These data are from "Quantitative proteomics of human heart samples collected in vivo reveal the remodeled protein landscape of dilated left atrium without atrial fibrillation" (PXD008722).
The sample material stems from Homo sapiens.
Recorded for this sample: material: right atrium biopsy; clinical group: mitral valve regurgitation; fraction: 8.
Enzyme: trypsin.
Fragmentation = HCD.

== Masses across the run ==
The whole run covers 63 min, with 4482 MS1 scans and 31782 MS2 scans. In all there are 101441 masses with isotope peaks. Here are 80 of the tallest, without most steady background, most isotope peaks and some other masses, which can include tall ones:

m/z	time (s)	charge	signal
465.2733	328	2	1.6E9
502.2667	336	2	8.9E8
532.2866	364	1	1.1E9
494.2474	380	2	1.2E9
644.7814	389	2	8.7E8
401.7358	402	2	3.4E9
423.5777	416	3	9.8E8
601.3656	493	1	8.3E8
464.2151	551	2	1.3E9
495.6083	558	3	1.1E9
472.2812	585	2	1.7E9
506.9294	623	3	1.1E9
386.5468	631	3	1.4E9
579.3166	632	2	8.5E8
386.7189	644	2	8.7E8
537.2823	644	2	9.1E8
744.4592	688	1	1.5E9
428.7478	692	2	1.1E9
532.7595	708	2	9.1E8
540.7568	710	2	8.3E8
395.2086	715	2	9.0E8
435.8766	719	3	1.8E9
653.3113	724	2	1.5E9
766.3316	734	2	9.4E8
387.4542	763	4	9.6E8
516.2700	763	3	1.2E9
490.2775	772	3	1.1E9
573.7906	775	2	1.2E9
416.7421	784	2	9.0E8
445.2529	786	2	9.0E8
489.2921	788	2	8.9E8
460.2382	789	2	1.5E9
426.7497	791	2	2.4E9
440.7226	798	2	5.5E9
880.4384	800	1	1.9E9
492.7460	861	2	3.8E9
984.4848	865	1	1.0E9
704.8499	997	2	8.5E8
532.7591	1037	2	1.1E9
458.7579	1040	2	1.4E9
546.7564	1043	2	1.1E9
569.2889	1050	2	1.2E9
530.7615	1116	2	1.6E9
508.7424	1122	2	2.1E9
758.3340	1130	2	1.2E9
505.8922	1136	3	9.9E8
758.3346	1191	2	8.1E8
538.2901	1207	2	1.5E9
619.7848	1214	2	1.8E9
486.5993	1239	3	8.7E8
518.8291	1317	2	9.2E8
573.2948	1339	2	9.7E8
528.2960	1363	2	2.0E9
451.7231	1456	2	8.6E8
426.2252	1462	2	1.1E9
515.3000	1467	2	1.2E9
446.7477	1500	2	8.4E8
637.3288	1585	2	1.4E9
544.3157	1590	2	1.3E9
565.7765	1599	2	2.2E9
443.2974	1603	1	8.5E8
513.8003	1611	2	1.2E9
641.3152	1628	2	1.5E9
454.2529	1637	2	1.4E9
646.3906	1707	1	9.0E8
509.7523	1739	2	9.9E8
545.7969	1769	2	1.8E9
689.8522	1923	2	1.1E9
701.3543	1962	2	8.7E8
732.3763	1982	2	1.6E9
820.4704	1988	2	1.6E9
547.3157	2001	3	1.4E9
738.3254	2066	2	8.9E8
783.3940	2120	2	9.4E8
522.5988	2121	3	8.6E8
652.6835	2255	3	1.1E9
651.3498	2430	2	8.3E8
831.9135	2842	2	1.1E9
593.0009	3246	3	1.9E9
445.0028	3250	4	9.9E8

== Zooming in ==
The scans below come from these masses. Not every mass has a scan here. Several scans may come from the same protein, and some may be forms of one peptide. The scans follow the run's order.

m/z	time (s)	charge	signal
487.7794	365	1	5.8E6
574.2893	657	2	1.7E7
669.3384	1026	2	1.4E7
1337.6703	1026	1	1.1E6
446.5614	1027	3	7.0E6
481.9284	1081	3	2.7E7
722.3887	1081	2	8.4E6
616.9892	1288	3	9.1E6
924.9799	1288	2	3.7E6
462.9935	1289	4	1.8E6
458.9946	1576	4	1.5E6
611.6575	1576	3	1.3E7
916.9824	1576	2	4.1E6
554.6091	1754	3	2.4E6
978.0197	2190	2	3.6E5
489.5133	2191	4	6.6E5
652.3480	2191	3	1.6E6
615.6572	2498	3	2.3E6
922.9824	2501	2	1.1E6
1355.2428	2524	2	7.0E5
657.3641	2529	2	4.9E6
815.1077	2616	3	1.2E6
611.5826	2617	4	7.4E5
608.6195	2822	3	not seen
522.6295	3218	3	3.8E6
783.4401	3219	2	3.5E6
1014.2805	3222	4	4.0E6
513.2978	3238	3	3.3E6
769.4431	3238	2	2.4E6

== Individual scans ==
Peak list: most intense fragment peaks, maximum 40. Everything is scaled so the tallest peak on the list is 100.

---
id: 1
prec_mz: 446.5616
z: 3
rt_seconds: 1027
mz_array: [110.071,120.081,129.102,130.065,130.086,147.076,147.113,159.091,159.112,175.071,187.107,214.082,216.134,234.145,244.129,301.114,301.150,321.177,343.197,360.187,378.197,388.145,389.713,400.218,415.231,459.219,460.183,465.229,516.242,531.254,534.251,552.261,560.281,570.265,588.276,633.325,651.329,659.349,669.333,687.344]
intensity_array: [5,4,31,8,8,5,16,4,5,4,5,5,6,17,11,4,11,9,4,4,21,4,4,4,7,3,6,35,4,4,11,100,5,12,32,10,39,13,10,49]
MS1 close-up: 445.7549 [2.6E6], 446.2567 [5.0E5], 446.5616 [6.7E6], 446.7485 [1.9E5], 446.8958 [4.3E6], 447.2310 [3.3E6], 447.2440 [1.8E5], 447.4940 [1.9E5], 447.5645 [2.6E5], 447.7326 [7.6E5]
Explained peaks:
147.113	y1 +K
234.145	y2 +S
321.177	y3 +S
378.197	y4 +G
465.229	y5 +S
552.261	y6 +S
651.329	y7 +V
244.129	b2 +KD
531.254	b4 +TW
588.276	b5 +G
687.344	b6 +V
129.102	y1-H2O
130.086	y1-NH3
360.187	y4-H2O
534.251	y6-H2O
570.265	b5-H2O
669.333	b6-H2O
216.134	a2
560.281	a5
659.349	a6
147.076	internal SS-CO
159.112	internal VS-CO
175.071	internal SS
187.107	internal VS
343.197	internal GVVS
460.183	internal DTWG
159.091	imm(W)
Top candidate: KDTWGVVSSGSSK
Conf.: 0.99

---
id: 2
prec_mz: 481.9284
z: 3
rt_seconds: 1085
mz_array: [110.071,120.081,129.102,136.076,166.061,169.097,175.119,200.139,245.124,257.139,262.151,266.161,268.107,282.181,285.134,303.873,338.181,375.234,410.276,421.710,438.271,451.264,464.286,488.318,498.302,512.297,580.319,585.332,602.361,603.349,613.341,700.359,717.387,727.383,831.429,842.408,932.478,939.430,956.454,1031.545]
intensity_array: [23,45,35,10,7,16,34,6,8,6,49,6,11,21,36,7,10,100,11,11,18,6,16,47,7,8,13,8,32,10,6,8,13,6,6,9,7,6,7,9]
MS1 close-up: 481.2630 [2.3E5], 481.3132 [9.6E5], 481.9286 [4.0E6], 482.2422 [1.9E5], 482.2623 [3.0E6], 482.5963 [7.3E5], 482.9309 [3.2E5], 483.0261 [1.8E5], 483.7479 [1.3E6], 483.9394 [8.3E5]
Explained peaks:
175.119	y1 +R
262.151	y2 +S
375.234	y3 +L
488.318	y4 +L
602.361	y5 +N
717.387	y6 +D
831.429	y7 +N
932.478	y8 +T
1031.545	y9 +V
580.319	y10^2 +K
285.134	b2 +FH
512.297	b4 +KV
613.341	b5 +T
727.383	b6 +N
842.408	b7 +D
421.710	b7^2
956.454	b8 +N
245.124	y2-NH3
585.332	y5-NH3
700.359	y6-NH3
939.430	b8-NH3
257.139	a2
266.161	internal HK
110.071	imm(H)
120.081	imm(F)
Top candidate: FHKVTNDNLLSR
Conf.: 0.99

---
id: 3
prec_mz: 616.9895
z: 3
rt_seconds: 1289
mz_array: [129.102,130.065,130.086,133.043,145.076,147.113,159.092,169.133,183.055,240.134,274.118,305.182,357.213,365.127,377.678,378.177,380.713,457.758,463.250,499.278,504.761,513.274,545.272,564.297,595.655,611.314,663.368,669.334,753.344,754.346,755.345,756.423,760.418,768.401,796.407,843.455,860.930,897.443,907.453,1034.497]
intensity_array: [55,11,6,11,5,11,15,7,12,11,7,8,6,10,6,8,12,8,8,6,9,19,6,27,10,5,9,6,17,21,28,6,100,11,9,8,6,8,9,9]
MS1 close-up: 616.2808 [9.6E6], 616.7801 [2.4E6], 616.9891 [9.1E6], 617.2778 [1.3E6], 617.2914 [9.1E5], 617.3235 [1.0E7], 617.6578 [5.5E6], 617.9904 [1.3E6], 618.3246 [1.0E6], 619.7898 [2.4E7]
Explained peaks:
147.113	y1 +K
305.182	y3 +SA
463.250	y5 +SA
564.297	y6 +T
663.368	y7 +V
760.418	y8 +P
380.713	y8^2
907.453	y9 +M(ox)
796.407	y15^2
860.930	y16^2 +E
357.213	b3 +KEV
756.423	b7
545.272	b9^2 +WM(ox)
129.102	y1-H2O
130.086	y1-NH3
843.455	y9-CH4SO
240.134	b2-H2O
595.655	precursor-CH4SO^3
611.314	precursor-NH3^3
159.092	imm(W)
Top candidate: KEVGKDVWM(ox)PVTSASAK
Conf.: 0.99

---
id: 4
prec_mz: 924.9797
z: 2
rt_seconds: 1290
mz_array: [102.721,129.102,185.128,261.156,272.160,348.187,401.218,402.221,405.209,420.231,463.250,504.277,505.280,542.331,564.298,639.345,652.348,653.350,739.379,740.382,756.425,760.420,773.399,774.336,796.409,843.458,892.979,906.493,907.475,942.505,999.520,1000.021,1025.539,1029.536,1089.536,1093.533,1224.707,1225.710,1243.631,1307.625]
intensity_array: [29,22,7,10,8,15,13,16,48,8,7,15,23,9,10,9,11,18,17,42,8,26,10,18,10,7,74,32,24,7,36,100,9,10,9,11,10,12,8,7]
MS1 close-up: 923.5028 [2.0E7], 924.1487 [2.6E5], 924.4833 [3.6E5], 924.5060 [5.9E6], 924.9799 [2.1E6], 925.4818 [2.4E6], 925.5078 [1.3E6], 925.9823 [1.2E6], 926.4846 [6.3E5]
The same neutral mass as scan 3, in a different charge state and at about the same time. Shared peaks include scan 3's b7, y5, y6, y8 and y15^2.
Explained peaks:
463.250	y5
564.298	y6 +T
760.420	y8 +PV
1093.533	y10 +WM(ox)
1307.625	y12 +DV
796.409	y15^2 +VGK
542.331	b5
756.425	b7 +DV
942.505	b8 +W
1089.536	b9 +M(ox)
129.102	y1-H2O
843.458	y9-CH4SO
1029.536	y10-CH4SO
1243.631	y12-CH4SO
639.345	b6-H2O
1025.539	b9-CH4SO
892.979	precursor-CH4SO^2
Top candidate: KEVGKDVWM(ox)PVTSASAK
Conf.: 0.90

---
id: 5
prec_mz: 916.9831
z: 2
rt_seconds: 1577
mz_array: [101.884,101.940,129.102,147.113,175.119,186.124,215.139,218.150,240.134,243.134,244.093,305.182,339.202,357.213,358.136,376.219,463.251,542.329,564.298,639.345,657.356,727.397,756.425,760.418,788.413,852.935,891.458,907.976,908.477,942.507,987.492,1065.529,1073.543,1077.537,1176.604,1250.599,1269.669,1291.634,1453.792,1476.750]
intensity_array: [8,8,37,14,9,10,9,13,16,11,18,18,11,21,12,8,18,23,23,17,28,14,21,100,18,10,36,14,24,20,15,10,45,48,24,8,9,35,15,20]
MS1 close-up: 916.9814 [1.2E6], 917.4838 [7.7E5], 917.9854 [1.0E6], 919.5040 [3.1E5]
Against scan 4, this peptide measures about 15.99 Da lighter. Recurring here: that scan's b5, b7, b8, y5, y6 and y8. Shifted by that mass, divided by the ion's charge: scan 4's b9 to 1073.543, y10 to 1077.537, y12 to 1291.634, y15^2 to 788.413.
Explained peaks:
147.113	y1 +K
218.150	y2 +A
305.182	y3 +S
376.219	y4 +A
463.251	y5 +S
564.298	y6 +T
760.418	y8 +PV
891.458	y9 +M
1077.537	y10 +W
1176.604	y11 +V
1291.634	y12 +D
1476.750	y14 +GK
788.413	y15^2 +V
852.935	y16^2 +E
357.213	b3 +KEV
542.329	b5 +GK
657.356	b6 +D
756.425	b7 +V
942.507	b8 +W
1073.543	b9 +M
1269.669	b11 +PV
129.102	y1-H2O
240.134	b2-H2O
339.202	b3-H2O
639.345	b6-H2O
907.976	precursor-H2O^2
186.124	internal GK
908.477	precursor-H2O^2 iso1
Top candidate: KEVGKDVWMPVTSASAK
Conf.: 0.99

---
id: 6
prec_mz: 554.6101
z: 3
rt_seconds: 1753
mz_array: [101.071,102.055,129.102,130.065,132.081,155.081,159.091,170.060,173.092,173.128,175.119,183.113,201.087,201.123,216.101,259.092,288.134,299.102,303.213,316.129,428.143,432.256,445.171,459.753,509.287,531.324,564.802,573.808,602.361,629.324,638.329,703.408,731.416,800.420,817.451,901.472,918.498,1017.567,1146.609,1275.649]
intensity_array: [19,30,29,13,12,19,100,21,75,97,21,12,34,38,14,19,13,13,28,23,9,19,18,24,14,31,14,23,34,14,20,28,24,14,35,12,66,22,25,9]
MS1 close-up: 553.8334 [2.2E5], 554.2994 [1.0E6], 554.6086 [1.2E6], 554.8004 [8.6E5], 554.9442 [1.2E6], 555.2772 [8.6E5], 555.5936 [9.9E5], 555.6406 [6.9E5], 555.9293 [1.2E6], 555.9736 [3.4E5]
Explained peaks:
175.119	y1 +R
303.213	y2 +K
432.256	y3 +E
531.324	y4 +V
602.361	y5 +A
703.408	y6 +T
817.451	y7 +N
918.498	y8 +T
459.753	y8^2
1017.567	y9 +V
509.287	y9^2
1146.609	y10 +E
573.808	y10^2
1275.649	y11 +E
638.329	y11^2
201.087	b2 +AE
800.420	y7-NH3
901.472	y8-NH3
564.802	y10-H2O^2
629.324	y11-H2O^2
173.092	a2
173.128	internal VT-CO
183.113	internal VT-H2O
201.123	internal VT
259.092	internal EE
288.134	internal EW-CO
316.129	internal EW
445.171	internal EWE
102.055	imm(E)
159.091	imm(W)
Top candidate: AEWEEVTNTAVEKR
Conf.: 0.99

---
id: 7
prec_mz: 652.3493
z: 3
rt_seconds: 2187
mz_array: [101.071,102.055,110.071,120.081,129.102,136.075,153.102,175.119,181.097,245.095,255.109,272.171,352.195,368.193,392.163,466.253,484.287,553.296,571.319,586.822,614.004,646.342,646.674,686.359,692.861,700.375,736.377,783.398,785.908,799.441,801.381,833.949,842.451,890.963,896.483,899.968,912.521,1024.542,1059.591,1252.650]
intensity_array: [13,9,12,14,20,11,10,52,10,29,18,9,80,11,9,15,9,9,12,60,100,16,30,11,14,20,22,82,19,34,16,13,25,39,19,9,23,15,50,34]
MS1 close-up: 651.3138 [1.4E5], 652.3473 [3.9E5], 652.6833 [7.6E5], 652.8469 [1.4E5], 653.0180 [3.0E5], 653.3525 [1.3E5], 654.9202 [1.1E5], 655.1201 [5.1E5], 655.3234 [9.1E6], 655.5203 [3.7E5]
Explained peaks:
175.119	y1 +R
352.195	y6^2
466.253	y8^2 +LD
586.822	y10^2 +LQ
692.861	y12^2 +PD
736.377	y13^2 +S
785.908	y14^2 +V
842.451	y15^2 +L
614.004	y16^3 +R
484.287	b4
571.319	b5 +S
783.398	b7 +PD
896.483	b8 +L
1024.542	b9 +Q
1252.650	b11 +LD
890.963	b16^2
686.359	y6-NH3
801.381	y7-NH3
255.109	b2-NH3
368.193	b3-NH3
646.342	precursor-H2O^3
646.674	precursor-NH3^3
101.071	imm(Q)
Top candidate: DRLVSPDLQLDASVRDR
Conf.: 0.99

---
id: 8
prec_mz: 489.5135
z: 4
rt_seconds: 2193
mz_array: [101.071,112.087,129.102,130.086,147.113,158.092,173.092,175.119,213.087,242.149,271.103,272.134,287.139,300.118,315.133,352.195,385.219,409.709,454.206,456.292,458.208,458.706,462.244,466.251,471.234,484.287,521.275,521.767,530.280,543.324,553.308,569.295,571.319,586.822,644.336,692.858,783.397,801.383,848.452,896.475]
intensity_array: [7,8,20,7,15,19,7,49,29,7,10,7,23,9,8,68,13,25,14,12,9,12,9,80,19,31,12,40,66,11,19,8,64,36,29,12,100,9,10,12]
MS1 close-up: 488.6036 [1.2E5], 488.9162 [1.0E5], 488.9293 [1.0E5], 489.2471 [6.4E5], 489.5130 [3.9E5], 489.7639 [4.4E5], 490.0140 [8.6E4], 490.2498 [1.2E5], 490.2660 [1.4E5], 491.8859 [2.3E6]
Same neutral mass as scan 7, at another charge and at about the same time. Recurring here: that scan's b5, b7, b8, y1, y6^2, y8^2, y10^2 and y12^2.
Explained peaks:
175.119	y1 +R
352.195	y6^2
409.709	y7^2 +D
466.251	y8^2 +L
530.280	y9^2 +Q
586.822	y10^2 +L
644.336	y11^2 +D
692.858	y12^2 +P
462.244	y12^3
272.134	b2 +DR
385.219	b3 +L
484.287	b4 +V
571.319	b5 +S
783.397	b7 +PD
896.475	b8 +L
158.092	y1-NH3
801.383	y7-NH3
521.275	y9-H2O^2
521.767	y9-NH3^2
553.308	b5-H2O
456.292	a4
543.324	a5
213.087	internal PD
242.149	internal LQ
300.118	internal SPD
101.071	imm(Q)
112.087	imm(R-NH3)
Top candidate: DRLVSPDLQLDASVRDR
Conf.: 0.99

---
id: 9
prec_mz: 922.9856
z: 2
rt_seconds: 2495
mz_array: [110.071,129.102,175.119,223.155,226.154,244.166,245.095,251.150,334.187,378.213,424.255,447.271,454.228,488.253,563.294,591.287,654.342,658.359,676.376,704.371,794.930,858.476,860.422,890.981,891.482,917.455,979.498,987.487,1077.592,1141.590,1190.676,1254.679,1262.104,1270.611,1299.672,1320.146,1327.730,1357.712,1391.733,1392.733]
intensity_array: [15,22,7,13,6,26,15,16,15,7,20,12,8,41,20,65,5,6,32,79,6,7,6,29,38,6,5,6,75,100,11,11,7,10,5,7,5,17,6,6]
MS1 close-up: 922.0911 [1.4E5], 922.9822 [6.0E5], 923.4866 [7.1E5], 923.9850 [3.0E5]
Explained peaks:
244.166	y2 +PK
488.253	y4 +PM(ox)
658.359	y6 +GL
858.476	y8 +VT
1141.590	y11 +PAD
1254.679	y12 +I
1391.733	y13 +H
454.228	b5
591.287	b6 +H
704.371	b7 +I
987.487	b10 +PAD
1357.712	b14
129.102	y1-H2O
226.154	y2-H2O
424.255	y4-CH4SO
1077.592	y11-CH4SO
1190.676	y12-CH4SO
1327.730	y13-CH4SO
563.294	a6
676.376	a7
890.981	precursor-CH4SO^2
223.155	internal HI-CO
245.095	internal PM(ox)
251.150	internal HI
334.187	internal PVH
447.271	internal PVHI
110.071	imm(H)
891.482	precursor-CH4SO^2 iso1
1392.733	y13 iso1
Top candidate: AGEPVHIPADVTGLPM(ox)PK
Conf.: 0.90

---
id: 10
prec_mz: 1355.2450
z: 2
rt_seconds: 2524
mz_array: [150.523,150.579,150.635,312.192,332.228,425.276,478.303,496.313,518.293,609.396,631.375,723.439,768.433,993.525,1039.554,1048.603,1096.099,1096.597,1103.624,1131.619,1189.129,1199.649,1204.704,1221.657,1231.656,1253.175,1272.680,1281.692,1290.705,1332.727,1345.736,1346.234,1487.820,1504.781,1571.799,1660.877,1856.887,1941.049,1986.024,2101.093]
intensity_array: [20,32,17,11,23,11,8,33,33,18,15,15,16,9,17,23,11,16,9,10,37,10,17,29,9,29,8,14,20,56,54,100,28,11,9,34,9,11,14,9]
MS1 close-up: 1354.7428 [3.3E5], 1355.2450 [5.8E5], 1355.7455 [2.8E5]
Explained peaks:
332.228	y3 +KGK
518.293	y5 +AD
631.375	y6 +I
768.433	y7 +H
1221.657	y11
1504.781	y14 +PGE
1660.877	y15 +R
1986.024	y18 +PID
993.525	y18^2
312.192	b3 +TPI
425.276	b4 +L
496.313	b5 +A
609.396	b6 +I
723.439	b7 +N
1048.603	b10 +PID
1204.704	b11 +R
1487.820	b14 +PGE
1941.049	b18
1039.554	b19^2 +H
1096.099	b20^2 +I
1131.619	b21^2 +A
1189.129	b22^2 +D
1253.175	b23^2 +K
1281.692	b24^2 +G
478.303	b5-H2O
1272.680	b24-H2O^2
1345.736	precursor-H2O^2
1346.234	precursor-NH3^2
1096.597	b20^2 iso1
Top candidate: TPILAINPIDRPGEPENLHIADKGK picked at isotope +1
Conf.: 0.99

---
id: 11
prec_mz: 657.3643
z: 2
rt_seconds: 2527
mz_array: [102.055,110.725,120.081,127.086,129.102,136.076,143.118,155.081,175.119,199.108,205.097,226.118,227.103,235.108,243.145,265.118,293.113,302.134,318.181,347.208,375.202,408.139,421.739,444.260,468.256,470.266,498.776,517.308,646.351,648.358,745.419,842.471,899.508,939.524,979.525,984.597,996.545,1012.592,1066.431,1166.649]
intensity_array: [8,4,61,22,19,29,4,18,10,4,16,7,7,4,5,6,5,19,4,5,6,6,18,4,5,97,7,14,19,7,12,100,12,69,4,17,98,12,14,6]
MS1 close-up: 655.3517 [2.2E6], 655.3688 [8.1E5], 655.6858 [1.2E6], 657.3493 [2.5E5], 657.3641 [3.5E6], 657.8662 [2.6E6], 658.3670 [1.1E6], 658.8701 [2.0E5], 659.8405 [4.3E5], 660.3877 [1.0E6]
Explained peaks:
175.119	y1 +R
517.308	y4 +TIQ
646.351	y5 +E
745.419	y6 +V
842.471	y7 +P
421.739	y7^2
939.524	y8 +P
470.266	y8^2
996.545	y9 +G
498.776	y9^2
1166.649	y11 +GI
205.097	b2 +FG
318.181	b3 +I
375.202	b4 +G
979.525	y9-NH3
347.208	a4
648.358	precursor-H2O^2
127.086	internal GP-CO
155.081	internal GP
102.055	imm(E)
120.081	imm(F)
Top candidate: FGIGPPVETIQR
Conf.: 0.99

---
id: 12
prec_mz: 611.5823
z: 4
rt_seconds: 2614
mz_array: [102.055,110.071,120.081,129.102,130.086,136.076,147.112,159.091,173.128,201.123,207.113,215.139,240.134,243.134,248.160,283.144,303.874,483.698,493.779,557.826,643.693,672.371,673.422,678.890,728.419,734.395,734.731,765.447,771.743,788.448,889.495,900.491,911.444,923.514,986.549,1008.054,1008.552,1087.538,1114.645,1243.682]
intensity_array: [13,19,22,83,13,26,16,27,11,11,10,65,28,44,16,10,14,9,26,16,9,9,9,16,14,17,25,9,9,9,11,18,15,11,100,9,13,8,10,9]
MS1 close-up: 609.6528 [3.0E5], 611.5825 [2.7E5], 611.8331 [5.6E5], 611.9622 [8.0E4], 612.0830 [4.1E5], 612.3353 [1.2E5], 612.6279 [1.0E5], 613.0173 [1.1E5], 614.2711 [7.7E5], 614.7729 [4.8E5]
Explained peaks:
147.112	y1 +K
248.160	y2 +T
673.422	y6
788.448	y7 +D
889.495	y8 +T
986.549	y9 +P
493.779	y9^2
1114.645	y10 +K
557.826	y10^2
1243.682	y11 +E
678.890	y12^2 +I
728.419	y13^2 +V
900.491	y16^2 +NET
1008.054	y18^2 +SK
672.371	y18^3
734.395	y19^3 +W
243.134	b2 +IE
1087.538	b9
129.102	y1-H2O
130.086	y1-NH3
215.139	a2
173.128	internal TV-CO
201.123	internal TV
102.055	imm(E)
159.091	imm(W)
734.731	y19^3 iso1
1008.552	y18^2 iso1
Top candidate: IEWSKNETVIEKPTDALQITK
Conf.: 0.99

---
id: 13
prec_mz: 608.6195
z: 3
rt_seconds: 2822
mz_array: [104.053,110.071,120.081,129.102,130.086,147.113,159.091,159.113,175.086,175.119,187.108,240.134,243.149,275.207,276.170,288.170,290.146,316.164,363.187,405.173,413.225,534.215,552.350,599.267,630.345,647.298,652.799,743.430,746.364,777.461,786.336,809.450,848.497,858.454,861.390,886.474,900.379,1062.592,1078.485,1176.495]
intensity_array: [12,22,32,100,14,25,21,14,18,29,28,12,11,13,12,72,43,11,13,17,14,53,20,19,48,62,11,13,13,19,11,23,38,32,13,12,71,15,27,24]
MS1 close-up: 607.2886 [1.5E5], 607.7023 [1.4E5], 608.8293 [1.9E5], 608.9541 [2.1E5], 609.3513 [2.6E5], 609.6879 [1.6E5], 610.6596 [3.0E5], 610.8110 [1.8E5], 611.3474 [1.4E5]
Explained peaks:
175.119	y1 +R
290.146	y2 +D
405.173	y3 +D
534.215	y4 +E
647.298	y5 +L
746.364	y6 +V
861.390	y7 +D
1176.495	y10 +DEA
652.799	y11^2 +K
187.108	b2 +VS
1078.485	b9
630.345	b5-H2O
316.164	b5-NH3^2
159.113	a2
276.170	internal FK
120.081	imm(F)
159.091	imm(W)
Top candidate: VSWFKDEADVLEDDR
Conf.: 0.99

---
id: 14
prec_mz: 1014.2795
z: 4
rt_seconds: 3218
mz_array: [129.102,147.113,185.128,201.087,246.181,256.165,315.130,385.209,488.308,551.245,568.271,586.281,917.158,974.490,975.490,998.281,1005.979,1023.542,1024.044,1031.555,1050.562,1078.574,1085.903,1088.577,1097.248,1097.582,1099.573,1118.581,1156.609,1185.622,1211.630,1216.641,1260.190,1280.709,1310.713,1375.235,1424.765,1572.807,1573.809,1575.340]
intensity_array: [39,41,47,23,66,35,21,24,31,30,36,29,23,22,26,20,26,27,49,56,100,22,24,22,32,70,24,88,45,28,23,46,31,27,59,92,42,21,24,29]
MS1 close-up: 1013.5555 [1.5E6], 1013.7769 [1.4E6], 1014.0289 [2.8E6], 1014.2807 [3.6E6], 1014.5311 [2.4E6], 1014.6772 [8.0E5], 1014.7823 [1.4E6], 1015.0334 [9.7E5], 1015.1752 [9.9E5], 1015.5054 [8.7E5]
Explained peaks:
147.113	y1 +K
246.181	y2 +V
488.308	y4 +LE
1211.630	y10
1260.190	y22^2
1375.235	y24^2 +ET
917.158	y24^3
1424.765	y25^2 +V
1031.555	y27^3 +PF
1575.340	y28^2 +G
1050.562	y28^3
1099.573	y29^3 +M(ox)
1118.581	y30^3 +G
185.128	b2 +IA
256.165	b3 +A
385.209	b4 +E
586.281	b6 +NS
129.102	y1-H2O
568.271	b6-H2O
201.087	internal AE
315.130	internal AEN
Top candidate: IAAENSIGM(ox)GPFVETSEALVIREPITVPERPEDLEVK picked at isotope +2
Conf.: 0.90

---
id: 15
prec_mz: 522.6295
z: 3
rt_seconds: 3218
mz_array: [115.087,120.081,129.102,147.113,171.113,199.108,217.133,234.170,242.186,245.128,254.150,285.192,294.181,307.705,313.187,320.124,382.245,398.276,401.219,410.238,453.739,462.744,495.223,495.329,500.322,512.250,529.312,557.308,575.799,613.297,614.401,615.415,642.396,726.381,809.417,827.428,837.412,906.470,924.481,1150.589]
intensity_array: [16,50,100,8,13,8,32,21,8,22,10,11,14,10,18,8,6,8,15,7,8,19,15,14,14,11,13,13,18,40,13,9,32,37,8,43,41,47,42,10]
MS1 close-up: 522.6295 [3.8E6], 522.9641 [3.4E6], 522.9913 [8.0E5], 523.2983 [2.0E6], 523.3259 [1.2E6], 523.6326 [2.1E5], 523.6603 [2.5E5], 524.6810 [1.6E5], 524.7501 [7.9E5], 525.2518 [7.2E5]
Explained peaks:
147.113	y1 +K
294.181	y2 +F
512.250	y3 +W(diox)
613.297	y4 +T
726.381	y5 +L
827.428	y6 +T
924.481	y7 +P
462.744	y7^2
242.186	b2 +IK
398.276	b4 +GV
495.329	b5 +P
642.396	b6 +F
129.102	y1-H2O
495.223	y3-NH3
809.417	y6-H2O
906.470	y7-H2O
453.739	y7-H2O^2
1150.589	y9-H2O
575.799	y9-H2O^2
313.187	b6-NH3^2
614.401	a6
171.113	internal PT-CO
199.108	internal PT
217.133	internal PF-CO
245.128	internal PF
254.150	internal GVP
285.192	internal KGV
320.124	internal TW(diox)
382.245	internal KGVP
401.219	internal GVPF
120.081	imm(F)
Top candidate: IKGVPFPTLTW(diox)FK
Conf.: 0.90

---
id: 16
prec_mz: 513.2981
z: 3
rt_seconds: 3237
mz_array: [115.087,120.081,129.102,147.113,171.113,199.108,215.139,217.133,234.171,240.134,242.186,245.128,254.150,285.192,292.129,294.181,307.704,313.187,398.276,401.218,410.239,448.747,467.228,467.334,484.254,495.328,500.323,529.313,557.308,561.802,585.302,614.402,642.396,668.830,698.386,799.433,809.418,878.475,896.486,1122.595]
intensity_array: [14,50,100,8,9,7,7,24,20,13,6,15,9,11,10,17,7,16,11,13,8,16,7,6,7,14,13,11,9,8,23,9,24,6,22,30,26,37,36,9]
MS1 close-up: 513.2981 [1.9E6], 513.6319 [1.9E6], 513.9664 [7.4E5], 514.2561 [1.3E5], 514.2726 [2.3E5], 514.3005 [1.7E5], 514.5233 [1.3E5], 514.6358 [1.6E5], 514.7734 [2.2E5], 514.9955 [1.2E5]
Against scan 15, the neutral mass is about 27.99 Da lighter. Recurring here: that scan's b2, b4, b5, b6, y1 and y2. Shifted by that mass: that scan's y3 to 484.254, y4 to 585.302, y5 to 698.386, y6 to 799.433, y7 to 896.486.
Explained peaks:
147.113	y1 +K
294.181	y2 +F
484.254	y3 +W(kyn)
585.302	y4 +T
698.386	y5 +L
799.433	y6 +T
896.486	y7 +P
448.747	y7^2
242.186	b2 +IK
398.276	b4 +GV
495.328	b5 +P
642.396	b6 +F
129.102	y1-H2O
467.228	y3-NH3
878.475	y7-H2O
1122.595	y9-H2O
561.802	y9-H2O^2
313.187	b6-NH3^2
467.334	a5
614.402	a6
171.113	internal PT-CO
199.108	internal PT
215.139	internal TL
217.133	internal PF-CO
245.128	internal PF
254.150	internal GVP
285.192	internal KGV
292.129	internal TW(kyn)
401.218	internal GVPF
120.081	imm(F)
Top candidate: IKGVPFPTLTW(kyn)FK
Conf.: 0.90

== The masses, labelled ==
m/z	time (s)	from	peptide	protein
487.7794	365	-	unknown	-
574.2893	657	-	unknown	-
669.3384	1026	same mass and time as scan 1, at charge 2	KDTWGVVSSGSSK	TTN
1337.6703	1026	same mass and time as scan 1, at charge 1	KDTWGVVSSGSSK	TTN
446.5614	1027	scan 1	KDTWGVVSSGSSK	TTN
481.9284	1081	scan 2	FHKVTNDNLLSR	TTN
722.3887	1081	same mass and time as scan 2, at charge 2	FHKVTNDNLLSR	TTN
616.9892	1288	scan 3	KEVGKDVWM(ox)PVTSASAK	TTN
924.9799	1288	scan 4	KEVGKDVWM(ox)PVTSASAK	TTN
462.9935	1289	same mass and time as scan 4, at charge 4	KEVGKDVWM(ox)PVTSASAK	TTN
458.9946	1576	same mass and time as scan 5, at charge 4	KEVGKDVWMPVTSASAK	TTN
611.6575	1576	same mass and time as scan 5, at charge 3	KEVGKDVWMPVTSASAK	TTN
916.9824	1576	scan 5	KEVGKDVWMPVTSASAK	TTN
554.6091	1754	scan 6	AEWEEVTNTAVEKR	TTN
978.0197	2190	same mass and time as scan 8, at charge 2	DRLVSPDLQLDASVRDR	TTN
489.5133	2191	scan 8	DRLVSPDLQLDASVRDR	TTN
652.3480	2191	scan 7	DRLVSPDLQLDASVRDR	TTN
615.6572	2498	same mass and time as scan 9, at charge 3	AGEPVHIPADVTGLPM(ox)PK	TTN
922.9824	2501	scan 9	AGEPVHIPADVTGLPM(ox)PK	TTN
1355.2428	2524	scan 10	TPILAINPIDRPGEPENLHIADKGK picked at isotope +1	TTN
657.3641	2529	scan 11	FGIGPPVETIQR	TTN
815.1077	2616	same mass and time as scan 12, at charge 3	IEWSKNETVIEKPTDALQITK	TTN
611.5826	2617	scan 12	IEWSKNETVIEKPTDALQITK	TTN
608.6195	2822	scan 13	VSWFKDEADVLEDDR	TTN
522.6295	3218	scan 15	IKGVPFPTLTW(diox)FK	TTN
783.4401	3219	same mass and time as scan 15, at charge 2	IKGVPFPTLTW(diox)FK	TTN
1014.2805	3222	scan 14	IAAENSIGM(ox)GPFVETSEALVIREPITVPERPEDLEVK picked at isotope +2	TTN
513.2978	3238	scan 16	IKGVPFPTLTW(kyn)FK	TTN
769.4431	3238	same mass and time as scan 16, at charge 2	IKGVPFPTLTW(kyn)FK	TTN

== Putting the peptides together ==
- Scans 1, 2, 3, 4, 5, 6, 7, 8, 9, 10, 11, 12, 13, 14, 15 and 16: 12 peptides of Titin (TTN, Q8WZ42). These scans cover residues 16339-16377, 16471-16484, 16918-16929, 17067-17079, 17444-17460, 17617-17653, 17690-17701, 17777-17791, 17879-17895, 18575-18587 and 19017-19041 of its 34350 residues.